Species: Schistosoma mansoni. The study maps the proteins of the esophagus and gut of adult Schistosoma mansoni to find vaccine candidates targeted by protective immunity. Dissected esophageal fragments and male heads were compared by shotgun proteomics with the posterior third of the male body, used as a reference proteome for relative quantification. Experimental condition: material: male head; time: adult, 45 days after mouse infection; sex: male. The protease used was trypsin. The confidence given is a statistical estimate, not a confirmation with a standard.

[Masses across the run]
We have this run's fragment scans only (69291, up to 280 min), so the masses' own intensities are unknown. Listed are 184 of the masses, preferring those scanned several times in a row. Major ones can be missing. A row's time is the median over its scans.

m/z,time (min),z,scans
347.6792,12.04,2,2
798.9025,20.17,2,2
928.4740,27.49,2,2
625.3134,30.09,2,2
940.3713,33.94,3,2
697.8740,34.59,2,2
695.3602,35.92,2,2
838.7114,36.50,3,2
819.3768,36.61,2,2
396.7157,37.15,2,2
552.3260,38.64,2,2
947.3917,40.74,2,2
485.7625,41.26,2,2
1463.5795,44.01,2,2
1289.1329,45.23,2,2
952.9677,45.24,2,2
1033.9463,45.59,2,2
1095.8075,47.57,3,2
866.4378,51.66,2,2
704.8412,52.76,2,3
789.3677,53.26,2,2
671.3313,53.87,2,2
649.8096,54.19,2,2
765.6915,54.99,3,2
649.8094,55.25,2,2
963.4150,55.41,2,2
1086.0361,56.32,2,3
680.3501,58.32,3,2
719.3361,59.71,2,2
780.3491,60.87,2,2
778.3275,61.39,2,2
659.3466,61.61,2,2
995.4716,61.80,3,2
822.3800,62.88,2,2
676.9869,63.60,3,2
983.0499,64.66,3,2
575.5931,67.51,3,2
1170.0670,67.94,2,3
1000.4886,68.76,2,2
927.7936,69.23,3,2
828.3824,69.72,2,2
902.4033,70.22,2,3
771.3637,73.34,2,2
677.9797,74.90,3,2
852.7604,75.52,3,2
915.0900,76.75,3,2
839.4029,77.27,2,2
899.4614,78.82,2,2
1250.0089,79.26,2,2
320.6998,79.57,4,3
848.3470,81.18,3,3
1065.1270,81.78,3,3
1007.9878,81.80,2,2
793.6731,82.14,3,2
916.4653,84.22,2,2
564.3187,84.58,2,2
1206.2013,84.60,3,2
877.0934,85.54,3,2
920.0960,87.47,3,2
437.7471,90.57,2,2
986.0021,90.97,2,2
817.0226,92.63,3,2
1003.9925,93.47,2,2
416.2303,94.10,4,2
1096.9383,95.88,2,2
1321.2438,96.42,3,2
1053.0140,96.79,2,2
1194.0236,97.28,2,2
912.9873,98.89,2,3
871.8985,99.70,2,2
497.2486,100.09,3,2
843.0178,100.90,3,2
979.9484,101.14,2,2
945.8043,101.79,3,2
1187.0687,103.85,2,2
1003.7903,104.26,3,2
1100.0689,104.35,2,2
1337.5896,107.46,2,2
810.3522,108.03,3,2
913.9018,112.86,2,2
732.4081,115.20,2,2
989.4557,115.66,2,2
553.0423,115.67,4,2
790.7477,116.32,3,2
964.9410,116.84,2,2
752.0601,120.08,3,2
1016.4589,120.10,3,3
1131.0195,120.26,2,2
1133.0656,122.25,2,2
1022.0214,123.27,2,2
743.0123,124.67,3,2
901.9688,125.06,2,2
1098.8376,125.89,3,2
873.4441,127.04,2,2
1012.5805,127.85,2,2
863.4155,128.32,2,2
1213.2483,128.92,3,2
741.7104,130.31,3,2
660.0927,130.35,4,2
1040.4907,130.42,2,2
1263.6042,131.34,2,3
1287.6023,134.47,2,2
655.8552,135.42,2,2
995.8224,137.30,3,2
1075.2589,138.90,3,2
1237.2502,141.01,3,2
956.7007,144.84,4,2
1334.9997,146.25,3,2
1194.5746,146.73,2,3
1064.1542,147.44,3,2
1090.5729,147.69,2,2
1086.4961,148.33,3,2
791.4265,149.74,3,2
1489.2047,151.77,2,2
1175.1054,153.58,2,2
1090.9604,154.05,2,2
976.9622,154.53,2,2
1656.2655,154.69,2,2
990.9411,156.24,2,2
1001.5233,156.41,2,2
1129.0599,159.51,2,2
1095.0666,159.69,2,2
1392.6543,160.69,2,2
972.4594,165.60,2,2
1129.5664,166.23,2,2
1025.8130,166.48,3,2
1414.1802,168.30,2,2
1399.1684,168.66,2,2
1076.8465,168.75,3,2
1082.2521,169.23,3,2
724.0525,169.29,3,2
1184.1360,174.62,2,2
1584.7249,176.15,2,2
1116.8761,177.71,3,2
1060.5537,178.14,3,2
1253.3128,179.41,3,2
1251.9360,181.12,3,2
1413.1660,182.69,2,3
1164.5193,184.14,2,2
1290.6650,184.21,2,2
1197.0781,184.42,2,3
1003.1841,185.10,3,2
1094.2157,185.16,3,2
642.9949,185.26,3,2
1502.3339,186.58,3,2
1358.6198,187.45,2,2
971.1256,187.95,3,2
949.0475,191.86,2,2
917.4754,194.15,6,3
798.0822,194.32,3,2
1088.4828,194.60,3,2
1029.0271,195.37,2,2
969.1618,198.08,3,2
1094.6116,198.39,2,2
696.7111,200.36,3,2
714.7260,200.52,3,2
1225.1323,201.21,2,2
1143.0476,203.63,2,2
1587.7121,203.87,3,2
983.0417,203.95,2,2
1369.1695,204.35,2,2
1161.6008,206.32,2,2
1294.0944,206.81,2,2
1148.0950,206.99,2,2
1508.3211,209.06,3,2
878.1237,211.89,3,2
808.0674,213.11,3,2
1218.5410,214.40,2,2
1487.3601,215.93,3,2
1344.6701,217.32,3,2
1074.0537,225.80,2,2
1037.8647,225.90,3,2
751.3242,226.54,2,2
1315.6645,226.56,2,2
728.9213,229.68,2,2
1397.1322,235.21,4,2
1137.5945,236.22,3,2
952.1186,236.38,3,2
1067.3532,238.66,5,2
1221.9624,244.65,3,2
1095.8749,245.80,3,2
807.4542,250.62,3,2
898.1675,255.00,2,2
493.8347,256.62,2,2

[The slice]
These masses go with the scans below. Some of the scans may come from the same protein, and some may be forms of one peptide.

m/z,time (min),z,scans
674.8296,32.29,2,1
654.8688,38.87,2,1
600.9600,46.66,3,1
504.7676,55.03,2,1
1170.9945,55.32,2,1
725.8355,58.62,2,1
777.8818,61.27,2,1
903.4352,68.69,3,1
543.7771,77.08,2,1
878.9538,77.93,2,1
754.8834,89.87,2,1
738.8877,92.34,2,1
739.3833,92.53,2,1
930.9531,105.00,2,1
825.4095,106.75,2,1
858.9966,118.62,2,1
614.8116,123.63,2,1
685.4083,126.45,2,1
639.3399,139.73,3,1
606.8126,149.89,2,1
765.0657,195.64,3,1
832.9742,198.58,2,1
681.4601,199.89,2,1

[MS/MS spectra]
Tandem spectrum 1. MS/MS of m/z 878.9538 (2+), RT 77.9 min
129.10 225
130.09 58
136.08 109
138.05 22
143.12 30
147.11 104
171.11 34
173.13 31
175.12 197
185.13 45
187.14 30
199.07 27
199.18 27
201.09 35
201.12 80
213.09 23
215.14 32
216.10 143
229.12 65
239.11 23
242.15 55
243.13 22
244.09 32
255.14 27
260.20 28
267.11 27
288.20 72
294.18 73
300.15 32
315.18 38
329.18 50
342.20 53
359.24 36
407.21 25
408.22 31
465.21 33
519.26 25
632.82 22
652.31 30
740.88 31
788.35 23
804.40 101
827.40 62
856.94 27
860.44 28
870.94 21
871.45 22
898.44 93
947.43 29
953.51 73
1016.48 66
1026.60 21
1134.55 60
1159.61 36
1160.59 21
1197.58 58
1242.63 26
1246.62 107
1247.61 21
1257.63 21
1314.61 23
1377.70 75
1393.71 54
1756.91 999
Sequence: GIAELTRPDGTITC(cam)PR - probable
Protein: Putative erythroblast macrophage protein emp (A0A3Q0KC39)
Fragment assignments:
| m/z | ion |
|---|---|
| 143.12 | a2 |
| 171.11 | b2 |
| 175.12 | y1 |
| 242.15 | b3 |
| 255.14 | y2-17 |
| 804.40 | y7 |
| 953.51 | b9 |
| 1016.48 | y9 |
| 1756.91 | parent |

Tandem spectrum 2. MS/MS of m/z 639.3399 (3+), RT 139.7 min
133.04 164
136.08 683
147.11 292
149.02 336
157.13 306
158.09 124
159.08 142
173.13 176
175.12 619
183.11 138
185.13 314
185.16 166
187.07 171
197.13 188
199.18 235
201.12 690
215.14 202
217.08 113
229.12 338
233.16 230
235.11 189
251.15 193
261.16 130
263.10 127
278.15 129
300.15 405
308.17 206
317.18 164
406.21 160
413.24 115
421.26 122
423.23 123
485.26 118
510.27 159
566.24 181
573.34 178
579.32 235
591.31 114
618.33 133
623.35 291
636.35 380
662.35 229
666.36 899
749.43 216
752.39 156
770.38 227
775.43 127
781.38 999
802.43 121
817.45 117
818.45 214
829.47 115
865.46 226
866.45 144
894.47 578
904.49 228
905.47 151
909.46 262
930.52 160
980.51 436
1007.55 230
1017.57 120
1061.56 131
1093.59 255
Sequence: IGHLSQLC(cam)LLDSGVFTR - secure
Protein: Putative erythroblast macrophage protein emp (A0A3Q0KC39)
Fragment assignments:
| m/z | ion |
|---|---|
| 133.04 | immonium C(cam) |
| 158.09 | y1-17 |
| 175.12 | y1 |
| 308.17 | b3 |
| 406.21 | y3-17 |
| 421.26 | b4 |
| 423.23 | y3 |
| 579.32 | y5 |
| 618.33 | b6-18 |
| 636.35 | b6 |
| 666.36 | y6 |
| 749.43 | b7 |
| 781.38 | y7 |
| 894.47 | y8 |
| 909.46 | b8 |
| 1007.55 | y9 |

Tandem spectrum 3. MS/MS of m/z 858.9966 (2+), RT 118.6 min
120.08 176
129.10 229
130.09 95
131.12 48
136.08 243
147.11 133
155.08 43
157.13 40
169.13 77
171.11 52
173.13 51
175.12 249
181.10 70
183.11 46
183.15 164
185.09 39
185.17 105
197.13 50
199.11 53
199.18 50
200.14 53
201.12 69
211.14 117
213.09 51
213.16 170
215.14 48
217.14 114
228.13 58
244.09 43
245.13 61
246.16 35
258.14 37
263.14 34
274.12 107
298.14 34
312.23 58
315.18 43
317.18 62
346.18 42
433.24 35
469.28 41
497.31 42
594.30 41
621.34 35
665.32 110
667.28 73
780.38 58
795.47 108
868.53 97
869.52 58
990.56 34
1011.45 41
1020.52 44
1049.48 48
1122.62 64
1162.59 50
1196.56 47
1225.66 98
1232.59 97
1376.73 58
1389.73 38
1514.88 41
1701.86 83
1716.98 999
Sequence: VLVYMSRPEAVLLAR - probable
Protein: Nebula, putative (G4M1T0)
Fragment assignments:
| m/z | ion |
|---|---|
| 136.08 | immonium Y |
| 175.12 | y1 |
| 185.17 | a2 |
| 213.16 | b2 |
| 246.16 | y2 |
| 312.23 | b3 |
| 1716.98 | parent |

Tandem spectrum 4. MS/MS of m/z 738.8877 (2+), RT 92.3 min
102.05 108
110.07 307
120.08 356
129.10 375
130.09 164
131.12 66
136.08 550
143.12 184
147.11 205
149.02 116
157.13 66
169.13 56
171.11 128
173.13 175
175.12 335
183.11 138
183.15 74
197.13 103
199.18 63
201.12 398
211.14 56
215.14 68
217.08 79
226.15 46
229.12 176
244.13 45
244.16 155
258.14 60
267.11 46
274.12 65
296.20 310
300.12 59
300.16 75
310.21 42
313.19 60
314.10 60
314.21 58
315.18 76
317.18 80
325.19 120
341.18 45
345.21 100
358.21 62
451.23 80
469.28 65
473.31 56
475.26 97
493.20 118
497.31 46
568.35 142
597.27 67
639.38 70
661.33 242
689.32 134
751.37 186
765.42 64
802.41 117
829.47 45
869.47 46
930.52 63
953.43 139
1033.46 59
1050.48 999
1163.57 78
Sequence: LSILPSDFEGKDR - secure
Protein: Vacuolar protein sorting-associated protein 28 homolog (A0A3Q0KH76)
Fragment assignments:
| m/z | ion |
|---|---|
| 102.05 | immonium E |
| 120.08 | immonium F |
| 173.13 | a2 |
| 175.12 | y1 |
| 183.11 | b2-18 |
| 201.12 | b2 |
| 296.20 | b3-18 |
| 300.12 | internal PSD |
| 314.21 | b3 |
| 475.26 | y4 |
| 751.37 | y6 |
| 953.43 | y8 |
| 1033.46 | y9-17 |
| 1050.48 | y9 |
| 1163.57 | y10 |

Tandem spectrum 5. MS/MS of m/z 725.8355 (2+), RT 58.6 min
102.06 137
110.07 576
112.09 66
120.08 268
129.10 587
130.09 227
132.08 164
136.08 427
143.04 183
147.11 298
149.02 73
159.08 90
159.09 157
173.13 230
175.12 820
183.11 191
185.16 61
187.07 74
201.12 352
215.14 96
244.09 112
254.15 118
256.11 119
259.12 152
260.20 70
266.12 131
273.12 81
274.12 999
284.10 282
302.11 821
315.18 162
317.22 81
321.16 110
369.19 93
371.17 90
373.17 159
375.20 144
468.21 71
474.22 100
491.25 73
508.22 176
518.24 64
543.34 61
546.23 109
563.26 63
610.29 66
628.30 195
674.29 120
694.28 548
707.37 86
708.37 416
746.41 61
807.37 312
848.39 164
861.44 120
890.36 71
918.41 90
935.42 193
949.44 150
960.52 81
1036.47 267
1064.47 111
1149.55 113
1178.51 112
Sequence: DWISTGYHQTDK - secure
Protein: NADH dehydrogenase [ubiquinone] 1 beta subcomplex subunit 11, mitochondrial (G4LZR0)
Fragment assignments:
| m/z | ion |
|---|---|
| 110.07 | immonium H |
| 129.10 | y1-18 |
| 130.09 | y1-17 |
| 136.08 | immonium Y |
| 147.11 | y1 |
| 159.09 | immonium W |
| 274.12 | a2 |
| 284.10 | b2-18 |
| 302.11 | b2 |
| 474.22 | y4-17 |
| 491.25 | y4 |
| 610.29 | y5-18 |
| 628.30 | y5 |
| 848.39 | y7 |
| 949.44 | y8 |
| 1036.47 | y9 |
| 1149.55 | y10 |

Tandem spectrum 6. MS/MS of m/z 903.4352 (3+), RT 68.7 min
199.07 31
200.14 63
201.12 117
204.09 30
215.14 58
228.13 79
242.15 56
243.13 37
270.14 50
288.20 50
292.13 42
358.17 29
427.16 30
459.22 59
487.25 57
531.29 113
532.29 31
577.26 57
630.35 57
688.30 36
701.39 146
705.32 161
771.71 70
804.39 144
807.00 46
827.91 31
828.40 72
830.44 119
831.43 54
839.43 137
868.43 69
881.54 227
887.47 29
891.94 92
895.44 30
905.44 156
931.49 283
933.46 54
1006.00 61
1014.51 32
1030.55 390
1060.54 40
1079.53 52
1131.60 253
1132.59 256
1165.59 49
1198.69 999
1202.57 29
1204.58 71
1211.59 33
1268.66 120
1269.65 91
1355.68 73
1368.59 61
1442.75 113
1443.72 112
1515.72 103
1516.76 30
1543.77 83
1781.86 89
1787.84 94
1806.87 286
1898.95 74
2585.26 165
Sequence: no confident match

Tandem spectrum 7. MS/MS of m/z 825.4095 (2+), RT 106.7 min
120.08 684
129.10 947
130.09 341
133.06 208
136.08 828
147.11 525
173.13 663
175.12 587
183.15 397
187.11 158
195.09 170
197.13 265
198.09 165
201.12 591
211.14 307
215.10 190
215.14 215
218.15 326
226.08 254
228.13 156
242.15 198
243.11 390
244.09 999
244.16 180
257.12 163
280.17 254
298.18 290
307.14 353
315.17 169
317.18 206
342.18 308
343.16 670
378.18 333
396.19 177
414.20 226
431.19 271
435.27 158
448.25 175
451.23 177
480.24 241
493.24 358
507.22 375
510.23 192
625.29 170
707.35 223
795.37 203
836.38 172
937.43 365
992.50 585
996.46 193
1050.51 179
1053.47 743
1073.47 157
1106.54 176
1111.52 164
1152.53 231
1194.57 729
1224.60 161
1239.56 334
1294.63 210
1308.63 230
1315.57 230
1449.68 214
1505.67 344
Sequence: SIPLSVGSGIMDSGSSR - probable
Protein: COP9 signalosome complex subunit 6 (G4V7G0)
Fragment assignments:
| m/z | ion |
|---|---|
| 173.13 | a2 |
| 175.12 | y1 |
| 201.12 | b2 |
| 280.17 | b3-18 |
| 298.18 | b3 |
| 315.17 | internal GSGI |
| 493.24 | y5 |
| 996.46 | y10 |
| 1053.47 | y11 |
| 1152.53 | y12 |
| 1239.56 | y13 |
| 1449.68 | y15 |
Likely also present: VNQIGSLTESIEAC(cam)K/2 at m/z 824.91, with y1 147.11, y2 307.14, b3 342.18, y3 378.18, y4 507.22, y7 836.38, y8 937.43, y11 1194.57

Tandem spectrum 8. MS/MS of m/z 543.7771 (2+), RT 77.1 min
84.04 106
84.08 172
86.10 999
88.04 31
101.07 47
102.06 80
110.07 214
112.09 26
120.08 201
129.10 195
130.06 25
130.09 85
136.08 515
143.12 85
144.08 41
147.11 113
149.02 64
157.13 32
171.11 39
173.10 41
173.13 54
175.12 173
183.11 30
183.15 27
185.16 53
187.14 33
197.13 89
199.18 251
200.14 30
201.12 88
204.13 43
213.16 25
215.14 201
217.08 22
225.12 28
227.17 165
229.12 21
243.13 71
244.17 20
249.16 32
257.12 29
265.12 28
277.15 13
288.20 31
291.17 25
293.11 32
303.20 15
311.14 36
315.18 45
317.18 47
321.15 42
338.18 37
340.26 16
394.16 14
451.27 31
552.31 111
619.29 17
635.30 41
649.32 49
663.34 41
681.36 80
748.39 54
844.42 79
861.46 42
Sequence: ELYETLYR - secure
Protein: Vacuolar protein sorting-associated protein 28 homolog (A0A3Q0KH76)
Fragment assignments:
| m/z | ion |
|---|---|
| 84.04 | immonium E-18 |
| 86.10 | immonium L/I |
| 102.06 | a1 |
| 112.09 | immonium R-17 |
| 136.08 | immonium Y |
| 175.12 | y1 |
| 215.14 | a2 |
| 225.12 | b2-18 |
| 243.13 | b2 |
| 249.16 | internal LY-28 |
| 265.12 | internal YE-28 |
| 277.15 | internal LY |
| 293.11 | internal YE |
| 321.15 | y2-17 |
| 338.18 | y2 |
| 394.16 | internal YET |
| 451.27 | y3 |
| 552.31 | y4 |
| 663.34 | y5-18 |
| 681.36 | y5 |
| 844.42 | y6 |
Likely also present: LLLVGDSSVGK/2 at m/z 544.32, with y1 147.11, y2 204.13, b2 227.17, y3 303.20, b3 340.26, y7 649.32, y8 748.39, y9 861.46

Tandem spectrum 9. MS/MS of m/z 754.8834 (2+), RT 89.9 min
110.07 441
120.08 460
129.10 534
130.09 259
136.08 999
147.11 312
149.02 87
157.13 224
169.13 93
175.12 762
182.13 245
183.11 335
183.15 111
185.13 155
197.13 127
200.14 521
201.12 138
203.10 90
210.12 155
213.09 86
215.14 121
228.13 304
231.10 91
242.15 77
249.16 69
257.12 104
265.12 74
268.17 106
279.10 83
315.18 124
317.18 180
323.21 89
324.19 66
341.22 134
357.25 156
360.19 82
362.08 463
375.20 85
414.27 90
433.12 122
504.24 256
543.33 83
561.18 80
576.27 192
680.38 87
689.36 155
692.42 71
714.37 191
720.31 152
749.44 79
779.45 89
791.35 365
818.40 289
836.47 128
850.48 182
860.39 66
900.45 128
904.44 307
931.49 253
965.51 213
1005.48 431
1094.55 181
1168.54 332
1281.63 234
Sequence: QVLYTLATDEAER - secure
Protein: COP9 signalosome complex subunit 6 (G4V7G0)
Fragment assignments:
| m/z | ion |
|---|---|
| 136.08 | immonium Y |
| 157.13 | internal LA-28 |
| 175.12 | y1 |
| 185.13 | internal LA |
| 197.13 | internal TL-18 |
| 200.14 | a2 |
| 210.12 | b2-18 |
| 215.14 | internal TL |
| 228.13 | b2 |
| 265.12 | internal YT |
| 323.21 | b3-18 |
| 324.19 | b3-17 |
| 341.22 | b3 |
| 375.20 | y3 |
| 504.24 | y4 |
| 720.31 | y6 |
| 791.35 | y7 |
| 904.44 | y8 |
| 1005.48 | y9 |
| 1168.54 | y10 |
| 1281.63 | y11 |

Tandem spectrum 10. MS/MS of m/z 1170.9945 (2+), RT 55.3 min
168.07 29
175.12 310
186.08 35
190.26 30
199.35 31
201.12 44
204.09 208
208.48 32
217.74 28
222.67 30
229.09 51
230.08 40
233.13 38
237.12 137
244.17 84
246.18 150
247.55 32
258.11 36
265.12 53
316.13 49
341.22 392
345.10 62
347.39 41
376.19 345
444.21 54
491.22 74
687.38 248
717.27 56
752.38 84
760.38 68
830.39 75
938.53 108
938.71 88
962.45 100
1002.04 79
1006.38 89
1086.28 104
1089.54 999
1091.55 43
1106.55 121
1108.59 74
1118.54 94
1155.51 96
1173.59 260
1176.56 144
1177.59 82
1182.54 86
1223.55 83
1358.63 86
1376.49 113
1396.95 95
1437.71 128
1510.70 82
Sequence: none found

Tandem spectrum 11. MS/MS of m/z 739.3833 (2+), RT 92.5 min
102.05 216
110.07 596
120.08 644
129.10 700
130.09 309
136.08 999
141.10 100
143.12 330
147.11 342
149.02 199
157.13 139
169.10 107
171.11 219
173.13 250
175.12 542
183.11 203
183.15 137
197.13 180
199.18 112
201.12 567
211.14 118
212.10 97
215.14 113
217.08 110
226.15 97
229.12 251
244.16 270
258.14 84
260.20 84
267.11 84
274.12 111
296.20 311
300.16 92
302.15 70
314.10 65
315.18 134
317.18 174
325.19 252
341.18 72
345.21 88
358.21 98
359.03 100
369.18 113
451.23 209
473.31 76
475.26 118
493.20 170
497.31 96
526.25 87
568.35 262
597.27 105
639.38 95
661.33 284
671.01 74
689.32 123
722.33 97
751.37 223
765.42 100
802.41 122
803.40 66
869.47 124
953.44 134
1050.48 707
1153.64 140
Sequence: LSILPSDFEGKDR isolated at M+1 - secure
Protein: Vacuolar protein sorting-associated protein 28 homolog (A0A3Q0KH76)
Fragment assignments:
| m/z | ion |
|---|---|
| 102.05 | immonium E |
| 120.08 | immonium F |
| 173.13 | a2 |
| 175.12 | y1 |
| 183.11 | b2-18 |
| 201.12 | b2 |
| 296.20 | b3-18 |
| 475.26 | y4 |
| 751.37 | y6 |
| 953.44 | y8 |
| 1050.48 | y9 |

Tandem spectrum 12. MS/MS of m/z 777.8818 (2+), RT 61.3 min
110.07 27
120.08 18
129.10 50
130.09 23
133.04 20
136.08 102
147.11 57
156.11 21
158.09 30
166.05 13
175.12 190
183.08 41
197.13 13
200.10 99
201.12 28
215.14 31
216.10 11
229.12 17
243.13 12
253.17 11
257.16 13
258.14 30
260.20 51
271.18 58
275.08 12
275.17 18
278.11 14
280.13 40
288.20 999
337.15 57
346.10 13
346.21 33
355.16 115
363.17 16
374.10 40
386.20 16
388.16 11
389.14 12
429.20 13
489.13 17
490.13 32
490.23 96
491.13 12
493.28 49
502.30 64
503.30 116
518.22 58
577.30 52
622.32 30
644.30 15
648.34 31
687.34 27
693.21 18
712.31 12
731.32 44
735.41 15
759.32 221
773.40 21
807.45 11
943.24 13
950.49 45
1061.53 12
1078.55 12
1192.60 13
Sequence: AQYNQSQLEFAQK - secure
Protein: Synaptosomal-associated protein (A0A3Q0KRU9)
Fragment assignments:
| m/z | ion |
|---|---|
| 120.08 | immonium F |
| 129.10 | y1-18 |
| 130.09 | y1-17 |
| 136.08 | immonium Y |
| 147.11 | y1 |
| 183.08 | b2-17 |
| 200.10 | b2 |
| 257.16 | y2-18 |
| 258.14 | y2-17 |
| 275.17 | y2 |
| 346.21 | y3 |
| 363.17 | b3 |
| 493.28 | y4 |
| 622.32 | y5 |
| 735.41 | y6 |
| 950.49 | y8 |
| 1061.53 | y9-17 |
| 1078.55 | y9 |
| 1192.60 | y10 |

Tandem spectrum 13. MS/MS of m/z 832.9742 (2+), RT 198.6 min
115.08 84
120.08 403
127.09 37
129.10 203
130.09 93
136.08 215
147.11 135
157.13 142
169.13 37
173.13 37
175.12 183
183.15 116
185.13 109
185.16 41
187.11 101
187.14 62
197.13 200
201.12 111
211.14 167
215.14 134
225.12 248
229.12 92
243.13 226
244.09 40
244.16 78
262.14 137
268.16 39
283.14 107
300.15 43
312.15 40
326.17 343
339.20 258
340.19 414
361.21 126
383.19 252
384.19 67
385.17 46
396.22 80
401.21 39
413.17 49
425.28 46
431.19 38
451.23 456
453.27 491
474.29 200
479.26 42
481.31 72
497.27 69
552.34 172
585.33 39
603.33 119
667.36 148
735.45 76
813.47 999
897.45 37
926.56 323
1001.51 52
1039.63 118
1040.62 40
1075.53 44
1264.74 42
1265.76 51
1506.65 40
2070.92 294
Sequence: (ac)-SLTGPQLLPLELVDK - secure
Protein: U6 snRNA-associated Sm-like protein LSm5 (LSM5, G4VS32)
Fragment assignments:
| m/z | ion |
|---|---|
| 129.10 | y1-18 |
| 130.09 | y1-17 |
| 147.11 | y1 |
| 215.14 | a2 |
| 225.12 | b2-18 |
| 243.13 | b2 |
| 262.14 | y2 |
| 283.14 | internal GPQ |
| 326.17 | b3-18 |
| 339.20 | internal PQL |
| 340.19 | internal PLE |
| 361.21 | y3 |
| 383.19 | b4-18 |
| 384.19 | internal TGPQ |
| 396.22 | internal GPQL |
| 401.21 | b4 |
| 453.27 | internal LPLE |
| 474.29 | y4 |
| 552.34 | internal PLELV |
| 585.33 | y5-18 |
| 603.33 | y5 |
| 667.36 | internal PLELVD |
| 813.47 | y7 |
| 926.56 | y8 |
| 1039.63 | y9 |
| 1264.74 | y11 |
| 1265.76 | y11 isotope |

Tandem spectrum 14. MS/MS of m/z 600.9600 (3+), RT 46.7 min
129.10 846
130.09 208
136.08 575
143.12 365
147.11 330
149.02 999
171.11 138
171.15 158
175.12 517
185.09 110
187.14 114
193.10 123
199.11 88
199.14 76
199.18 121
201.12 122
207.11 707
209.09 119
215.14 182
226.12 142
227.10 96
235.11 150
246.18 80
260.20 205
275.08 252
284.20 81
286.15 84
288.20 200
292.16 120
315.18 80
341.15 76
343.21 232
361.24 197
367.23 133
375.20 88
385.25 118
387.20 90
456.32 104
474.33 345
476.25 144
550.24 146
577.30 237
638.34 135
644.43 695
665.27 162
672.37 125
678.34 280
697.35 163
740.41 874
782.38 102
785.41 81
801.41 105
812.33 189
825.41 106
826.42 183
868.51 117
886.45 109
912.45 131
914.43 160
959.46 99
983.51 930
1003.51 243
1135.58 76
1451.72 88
Sequence: SFDPENKPTFSAHPAR - secure
Protein: Nucleolar protein 10 (C4QM46)
Fragment assignments:
| m/z | ion |
|---|---|
| 175.12 | y1 |
| 207.11 | a2 |
| 235.11 | b2 |
| 341.15 | internal PEN |
| 343.21 | y3 |
| 638.34 | y6 |
| 785.41 | y7 |
| 886.45 | y8 |
| 983.51 | y9 |
| 1451.72 | y13 |

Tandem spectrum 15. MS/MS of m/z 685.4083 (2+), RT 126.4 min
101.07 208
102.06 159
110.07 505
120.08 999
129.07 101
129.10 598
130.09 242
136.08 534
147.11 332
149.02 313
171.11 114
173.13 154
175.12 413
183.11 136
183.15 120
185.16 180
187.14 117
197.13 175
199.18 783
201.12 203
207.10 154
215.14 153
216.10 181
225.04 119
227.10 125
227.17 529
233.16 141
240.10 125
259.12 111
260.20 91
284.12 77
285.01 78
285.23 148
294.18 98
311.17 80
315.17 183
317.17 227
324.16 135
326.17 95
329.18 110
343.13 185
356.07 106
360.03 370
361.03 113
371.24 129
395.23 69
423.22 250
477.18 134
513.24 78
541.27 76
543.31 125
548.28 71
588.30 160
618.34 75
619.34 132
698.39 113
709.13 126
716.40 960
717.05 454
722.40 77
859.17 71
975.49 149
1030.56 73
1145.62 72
Sequence: LIITNVPPEVFK - secure
Protein: Nebula, putative (G4M1T0)
Fragment assignments:
| m/z | ion |
|---|---|
| 102.06 | immonium E |
| 120.08 | immonium F |
| 129.10 | y1-18 |
| 130.09 | y1-17 |
| 147.11 | y1 |
| 199.18 | a2 |
| 227.17 | b2 |
| 294.18 | y2 |
| 311.17 | internal NVP |
| 315.17 | internal TNV |
| 324.16 | internal PPE |
| 326.17 | internal PEV |
| 329.18 | internal ITN |
| 423.22 | internal VPPE |
| 619.34 | y5 |
| 698.39 | y6-18 |
| 716.40 | y6 |
| 1030.56 | y9 |

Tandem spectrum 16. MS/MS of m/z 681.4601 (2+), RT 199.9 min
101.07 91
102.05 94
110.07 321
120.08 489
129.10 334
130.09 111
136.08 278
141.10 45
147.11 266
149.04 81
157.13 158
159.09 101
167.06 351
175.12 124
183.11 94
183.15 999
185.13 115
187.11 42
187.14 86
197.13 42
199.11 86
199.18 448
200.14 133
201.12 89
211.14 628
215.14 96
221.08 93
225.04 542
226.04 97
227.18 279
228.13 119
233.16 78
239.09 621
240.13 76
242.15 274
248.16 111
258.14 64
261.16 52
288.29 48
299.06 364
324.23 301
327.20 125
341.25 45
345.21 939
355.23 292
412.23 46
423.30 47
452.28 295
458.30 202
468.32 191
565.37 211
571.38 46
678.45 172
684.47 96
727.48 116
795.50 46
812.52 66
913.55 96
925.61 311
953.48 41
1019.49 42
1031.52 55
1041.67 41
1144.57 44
Sequence: ILPILQILLPTK - secure
Protein: Short-chain dehydrogenase/reductase 3 (A0A3Q0KBA7)
Fragment assignments:
| m/z | ion |
|---|---|
| 101.07 | immonium Q |
| 129.10 | y1-18 |
| 130.09 | y1-17 |
| 147.11 | y1 |
| 199.18 | a2 |
| 227.18 | b2 |
| 248.16 | y2 |
| 324.23 | b3 |
| 327.20 | y3-18 |
| 345.21 | y3 |
| 355.23 | internal ILQ |
| 452.28 | internal PILQ |
| 458.30 | y4 |
| 468.32 | internal ILQI |
| 565.37 | internal PILQI |
| 571.38 | y5 |
| 678.45 | b6 |
| 684.47 | y6 |
| 795.50 | y7-17 |
| 812.52 | y7 |
| 925.61 | y8 |

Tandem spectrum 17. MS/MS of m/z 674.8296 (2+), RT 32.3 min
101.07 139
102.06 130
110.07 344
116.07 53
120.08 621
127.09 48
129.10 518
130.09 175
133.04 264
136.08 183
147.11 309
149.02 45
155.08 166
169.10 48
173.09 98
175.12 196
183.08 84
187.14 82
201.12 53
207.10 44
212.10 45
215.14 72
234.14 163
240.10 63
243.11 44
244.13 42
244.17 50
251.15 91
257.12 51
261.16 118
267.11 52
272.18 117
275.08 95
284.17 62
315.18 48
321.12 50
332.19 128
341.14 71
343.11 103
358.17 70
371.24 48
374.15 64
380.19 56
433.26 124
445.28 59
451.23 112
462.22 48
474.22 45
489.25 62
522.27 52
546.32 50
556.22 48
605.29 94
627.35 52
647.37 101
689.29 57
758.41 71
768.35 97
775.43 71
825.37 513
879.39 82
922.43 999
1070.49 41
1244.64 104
Sequence: EAC(cam)NVQTTLANK - secure
Protein: Nebula, putative (G4M1T0)
Fragment assignments:
| m/z | ion |
|---|---|
| 101.07 | immonium Q |
| 102.06 | a1 |
| 129.10 | y1-18 |
| 130.09 | y1-17 |
| 133.04 | immonium C(cam) |
| 147.11 | y1 |
| 173.09 | a2 |
| 183.08 | b2-18 |
| 244.13 | y2-17 |
| 261.16 | y2 |
| 332.19 | y3 |
| 343.11 | b3-18 |
| 445.28 | y4 |
| 546.32 | y5 |
| 556.22 | b5-18 |
| 647.37 | y6 |
| 775.43 | y7 |
| 1070.49 | b10-18 |

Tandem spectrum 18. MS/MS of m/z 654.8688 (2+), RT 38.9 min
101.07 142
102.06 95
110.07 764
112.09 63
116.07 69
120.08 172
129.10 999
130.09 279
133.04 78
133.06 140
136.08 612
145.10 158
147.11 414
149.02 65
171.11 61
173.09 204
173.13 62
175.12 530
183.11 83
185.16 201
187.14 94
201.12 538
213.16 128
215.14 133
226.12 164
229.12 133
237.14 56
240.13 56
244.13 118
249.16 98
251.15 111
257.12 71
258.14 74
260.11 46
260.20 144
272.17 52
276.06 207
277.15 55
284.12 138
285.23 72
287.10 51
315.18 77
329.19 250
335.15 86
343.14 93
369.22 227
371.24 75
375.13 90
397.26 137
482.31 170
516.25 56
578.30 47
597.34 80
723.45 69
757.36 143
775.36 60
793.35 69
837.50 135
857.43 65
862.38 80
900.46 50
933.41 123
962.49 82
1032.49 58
Sequence: DLDKNVQVHLK - secure
Protein: Putative bax inhibitor (A0A3Q0KF54)
Fragment assignments:
| m/z | ion |
|---|---|
| 101.07 | immonium Q |
| 110.07 | immonium H |
| 129.10 | y1-18 |
| 130.09 | y1-17 |
| 147.11 | y1 |
| 201.12 | a2 |
| 229.12 | b2 |
| 260.20 | y2 |
| 397.26 | y3 |
| 723.45 | y6 |
| 837.50 | y7 |

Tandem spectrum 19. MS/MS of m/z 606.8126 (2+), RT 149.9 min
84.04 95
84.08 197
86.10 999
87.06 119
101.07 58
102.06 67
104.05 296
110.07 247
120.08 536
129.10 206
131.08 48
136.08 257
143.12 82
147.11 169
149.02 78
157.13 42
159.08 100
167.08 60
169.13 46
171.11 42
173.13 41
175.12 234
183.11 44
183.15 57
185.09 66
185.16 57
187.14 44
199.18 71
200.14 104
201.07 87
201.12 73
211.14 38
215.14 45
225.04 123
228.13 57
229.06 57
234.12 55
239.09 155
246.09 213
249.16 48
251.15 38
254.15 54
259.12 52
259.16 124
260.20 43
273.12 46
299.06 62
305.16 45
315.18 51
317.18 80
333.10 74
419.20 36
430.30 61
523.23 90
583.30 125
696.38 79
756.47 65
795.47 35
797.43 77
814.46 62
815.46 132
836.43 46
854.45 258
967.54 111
Sequence: MNLGTIFNFR - secure
Protein: Putative bax inhibitor (A0A3Q0KF54)
Fragment assignments:
| m/z | ion |
|---|---|
| 86.10 | immonium L/I |
| 87.06 | immonium N |
| 104.05 | immonium M |
| 120.08 | immonium F |
| 131.08 | internal GT-28 |
| 143.12 | internal LG-28 |
| 159.08 | internal GT |
| 171.11 | internal LG |
| 175.12 | y1 |
| 187.14 | internal TI-28 |
| 200.14 | internal NL-28 |
| 215.14 | internal TI |
| 228.13 | internal NL |
| 229.06 | b2-17 |
| 246.09 | b2 |
| 305.16 | y2-17 |
| 583.30 | y4 |
| 696.38 | y5 |
| 797.43 | y6 |
| 836.43 | y7-18 |
| 854.45 | y7 |
| 967.54 | y8 |

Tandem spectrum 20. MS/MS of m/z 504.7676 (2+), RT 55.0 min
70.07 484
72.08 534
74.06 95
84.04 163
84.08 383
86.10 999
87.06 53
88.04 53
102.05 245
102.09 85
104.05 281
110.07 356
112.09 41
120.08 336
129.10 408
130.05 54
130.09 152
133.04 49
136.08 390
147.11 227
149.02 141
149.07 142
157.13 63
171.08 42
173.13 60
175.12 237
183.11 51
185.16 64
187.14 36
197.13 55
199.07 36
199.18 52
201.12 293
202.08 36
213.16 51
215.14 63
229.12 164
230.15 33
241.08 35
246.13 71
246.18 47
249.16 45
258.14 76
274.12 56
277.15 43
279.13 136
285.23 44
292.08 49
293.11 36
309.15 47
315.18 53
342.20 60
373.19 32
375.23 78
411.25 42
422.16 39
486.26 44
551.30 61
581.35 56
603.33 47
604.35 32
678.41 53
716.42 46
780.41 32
Sequence: VELYEEVK - favoured
Protein: Vacuolar protein sorting-associated protein 28 homolog (A0A3Q0KH76), if the peptide is right
Fragment assignments:
| m/z | ion |
|---|---|
| 72.08 | immonium V |
| 84.04 | immonium E-18 |
| 84.08 | immonium K-17 |
| 86.10 | immonium L/I |
| 102.05 | immonium E |
| 129.10 | y1-18 |
| 130.09 | y1-17 |
| 136.08 | immonium Y |
| 147.11 | y1 |
| 201.12 | a2 |
| 229.12 | b2 |
| 246.18 | y2 |
| 342.20 | b3 |
| 375.23 | y3 |
| 422.16 | internal YEE |
| 486.26 | y4-18 |
| 780.41 | y6 |

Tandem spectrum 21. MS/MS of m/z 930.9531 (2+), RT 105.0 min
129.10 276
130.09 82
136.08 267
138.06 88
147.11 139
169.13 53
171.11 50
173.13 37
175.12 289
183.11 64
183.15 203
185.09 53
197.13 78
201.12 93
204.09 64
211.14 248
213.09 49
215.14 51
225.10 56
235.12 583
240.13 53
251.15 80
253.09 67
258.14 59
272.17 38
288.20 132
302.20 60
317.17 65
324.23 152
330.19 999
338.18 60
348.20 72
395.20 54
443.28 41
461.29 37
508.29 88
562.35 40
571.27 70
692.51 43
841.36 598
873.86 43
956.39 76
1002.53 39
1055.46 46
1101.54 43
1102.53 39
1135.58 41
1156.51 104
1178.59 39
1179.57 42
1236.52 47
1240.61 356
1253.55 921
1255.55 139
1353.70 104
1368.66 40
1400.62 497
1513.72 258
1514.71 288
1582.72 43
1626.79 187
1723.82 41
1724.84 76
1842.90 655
Sequence: HPLLFPTVDASYC(cam)ANR - secure
Protein: Short-chain dehydrogenase/reductase 3 (A0A3Q0KBA7)
Fragment assignments:
| m/z | ion |
|---|---|
| 136.08 | immonium Y |
| 173.13 | internal TV-28 |
| 175.12 | y1 |
| 183.11 | internal TV-18 |
| 183.15 | internal PL-28 |
| 201.12 | internal TV |
| 211.14 | internal PL |
| 235.12 | b2 |
| 324.23 | internal PLL |
| 330.19 | b3-18 |
| 348.20 | b3 |
| 443.28 | b4-18 |
| 461.29 | b4 |
| 571.27 | internal PTVDAS |
| 841.36 | y7 |
| 956.39 | y8 |
| 1002.53 | b9-18 |
| 1055.46 | y9 |
| 1156.51 | y10 |
| 1236.52 | y11-17 |
| 1253.55 | y11 |
| 1400.62 | y12 |
| 1513.72 | y13 |
| 1514.71 | y13 isotope |
| 1626.79 | y14 |
| 1723.82 | y15 |
| 1724.84 | y15 isotope |

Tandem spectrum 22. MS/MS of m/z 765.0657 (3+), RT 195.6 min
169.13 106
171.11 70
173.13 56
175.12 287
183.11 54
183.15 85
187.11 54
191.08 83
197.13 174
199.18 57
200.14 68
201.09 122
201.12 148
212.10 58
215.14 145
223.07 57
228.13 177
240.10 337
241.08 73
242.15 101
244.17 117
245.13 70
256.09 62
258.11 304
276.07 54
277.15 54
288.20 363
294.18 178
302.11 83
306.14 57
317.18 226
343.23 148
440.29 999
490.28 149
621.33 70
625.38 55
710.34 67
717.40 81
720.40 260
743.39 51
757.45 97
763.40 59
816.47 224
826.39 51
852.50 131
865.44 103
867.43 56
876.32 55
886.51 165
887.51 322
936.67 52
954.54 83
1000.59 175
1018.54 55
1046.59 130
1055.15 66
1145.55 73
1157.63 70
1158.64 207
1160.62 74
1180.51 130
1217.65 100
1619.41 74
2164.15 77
Sequence: DC(cam)AVC(cam)HPLINLLAVNLPFAR - probable
Protein: Putative erythroblast macrophage protein emp (A0A3Q0KC39)
Fragment assignments:
| m/z | ion |
|---|---|
| 175.12 | y1 |
| 276.07 | b2 |
| 490.28 | y4 |
| 717.40 | y6 |
| 816.47 | y7 |
| 887.51 | y8 |
| 1000.59 | y9 |
| 1180.51 | b10 |

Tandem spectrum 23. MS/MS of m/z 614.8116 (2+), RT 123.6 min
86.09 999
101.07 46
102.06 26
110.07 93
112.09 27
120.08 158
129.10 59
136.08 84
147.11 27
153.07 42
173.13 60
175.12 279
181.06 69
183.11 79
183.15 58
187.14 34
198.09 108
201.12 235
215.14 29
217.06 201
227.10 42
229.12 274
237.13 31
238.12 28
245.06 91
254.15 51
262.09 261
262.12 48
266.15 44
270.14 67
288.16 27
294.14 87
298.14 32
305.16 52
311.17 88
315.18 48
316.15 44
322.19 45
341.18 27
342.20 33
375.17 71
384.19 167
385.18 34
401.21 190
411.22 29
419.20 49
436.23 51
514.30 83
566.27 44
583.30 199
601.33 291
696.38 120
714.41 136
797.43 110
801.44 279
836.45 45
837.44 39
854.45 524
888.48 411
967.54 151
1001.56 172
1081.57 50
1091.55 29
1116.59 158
Relative to scan 19, the neutral mass is about 16.00 Da heavier. The peaks in common include that scan's y1, y4, y5, y6, y7 and y8. Moved by the same mass: that scan's b2 to 262.09.
Sequence: M(ox)NLGTIFNFR - secure
Protein: Putative bax inhibitor (A0A3Q0KF54)
Fragment assignments:
| m/z | ion |
|---|---|
| 112.09 | immonium R-17 |
| 120.08 | immonium F |
| 175.12 | y1 |
| 198.09 | b2-64 |
| 245.06 | b2-17 |
| 262.09 | b2 |
| 305.16 | y2-17 |
| 311.17 | b3-64 |
| 322.19 | y2 |
| 375.17 | b3 |
| 419.20 | y3-17 |
| 436.23 | y3 |
| 566.27 | y4-17 |
| 583.30 | y4 |
| 696.38 | y5 |
| 797.43 | y6 |
| 836.45 | y7-18 |
| 854.45 | y7 |
| 967.54 | y8 |
| 1081.57 | y9 |
Likely also present: IDLSSLSLPER/2 at m/z 615.34, with b2 229.12, b3 342.20, y3 401.21, y4 514.30, y5 601.33, y6 714.41, y7 801.44, y8 888.48, y9 1001.56, y10 1116.59

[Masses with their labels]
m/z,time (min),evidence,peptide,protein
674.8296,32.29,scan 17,EAC(cam)NVQTTLANK,"Nebula, putative (G4M1T0)"
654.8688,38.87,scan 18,DLDKNVQVHLK,Putative bax inhibitor (A0A3Q0KF54)
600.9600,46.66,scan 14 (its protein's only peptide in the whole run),SFDPENKPTFSAHPAR,Nucleolar protein 10 (C4QM46) (rests on one peptide)
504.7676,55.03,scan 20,VELYEEVK (uncertain),"Vacuolar protein sorting-associated protein 28 homolog (A0A3Q0KH76), if the peptide is right"
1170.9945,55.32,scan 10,unknown,-
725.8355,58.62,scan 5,DWISTGYHQTDK,"NADH dehydrogenase [ubiquinone] 1 beta subcomplex subunit 11, mitochondrial (G4LZR0)"
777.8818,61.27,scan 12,AQYNQSQLEFAQK,Synaptosomal-associated protein (A0A3Q0KRU9)
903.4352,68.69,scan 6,unknown,-
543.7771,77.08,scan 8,ELYETLYR,Vacuolar protein sorting-associated protein 28 homolog (A0A3Q0KH76)
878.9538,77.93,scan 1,GIAELTRPDGTITC(cam)PR,Putative erythroblast macrophage protein emp (A0A3Q0KC39)
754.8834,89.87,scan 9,QVLYTLATDEAER,COP9 signalosome complex subunit 6 (G4V7G0)
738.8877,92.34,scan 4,LSILPSDFEGKDR,Vacuolar protein sorting-associated protein 28 homolog (A0A3Q0KH76)
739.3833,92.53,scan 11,LSILPSDFEGKDR isolated at M+1,Vacuolar protein sorting-associated protein 28 homolog (A0A3Q0KH76)
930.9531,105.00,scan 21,HPLLFPTVDASYC(cam)ANR,Short-chain dehydrogenase/reductase 3 (A0A3Q0KBA7)
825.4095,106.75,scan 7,SIPLSVGSGIMDSGSSR,COP9 signalosome complex subunit 6 (G4V7G0)
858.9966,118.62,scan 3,VLVYMSRPEAVLLAR,"Nebula, putative (G4M1T0)"
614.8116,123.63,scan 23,M(ox)NLGTIFNFR,Putative bax inhibitor (A0A3Q0KF54)
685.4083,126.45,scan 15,LIITNVPPEVFK,"Nebula, putative (G4M1T0)"
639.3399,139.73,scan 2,IGHLSQLC(cam)LLDSGVFTR,Putative erythroblast macrophage protein emp (A0A3Q0KC39)
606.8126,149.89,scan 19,MNLGTIFNFR,Putative bax inhibitor (A0A3Q0KF54)
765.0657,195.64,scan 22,DC(cam)AVC(cam)HPLINLLAVNLPFAR,Putative erythroblast macrophage protein emp (A0A3Q0KC39)
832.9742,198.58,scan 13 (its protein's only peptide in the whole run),(ac)-SLTGPQLLPLELVDK,LSM5 (rests on one peptide)
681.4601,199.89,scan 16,ILPILQILLPTK,Short-chain dehydrogenase/reductase 3 (A0A3Q0KBA7)

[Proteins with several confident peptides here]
- Scans 1, 2 and 22: 3 peptides of Putative erythroblast macrophage protein emp (A0A3Q0KC39). These scans cover residues 96-112, 350-369 and 403-418 of its 434 residues.
- Scans 3, 15 and 17: 3 peptides of Nebula, putative (G4M1T0). These scans cover residues 7-18, 41-52 and 82-96 of its 359 residues.
- Scans 4, 8 and 11: 2 peptides of Vacuolar protein sorting-associated protein 28 homolog (A0A3Q0KH76). These scans cover residues 146-166 of its 210 residues. Scan 20 may belong here too.
- Scans 7 and 9: 2 peptides of COP9 signalosome complex subunit 6 (G4V7G0). These scans cover residues 162-174 and 297-313 of its 325 residues.
- Scans 16 and 21: 2 peptides of Short-chain dehydrogenase/reductase 3 (A0A3Q0KBA7). These scans cover residues 263-278 and 298-309 of its 338 residues.
- Scans 18, 19 and 23: 2 peptides of Putative bax inhibitor (A0A3Q0KF54). These scans cover residues 1-21 of its 234 residues.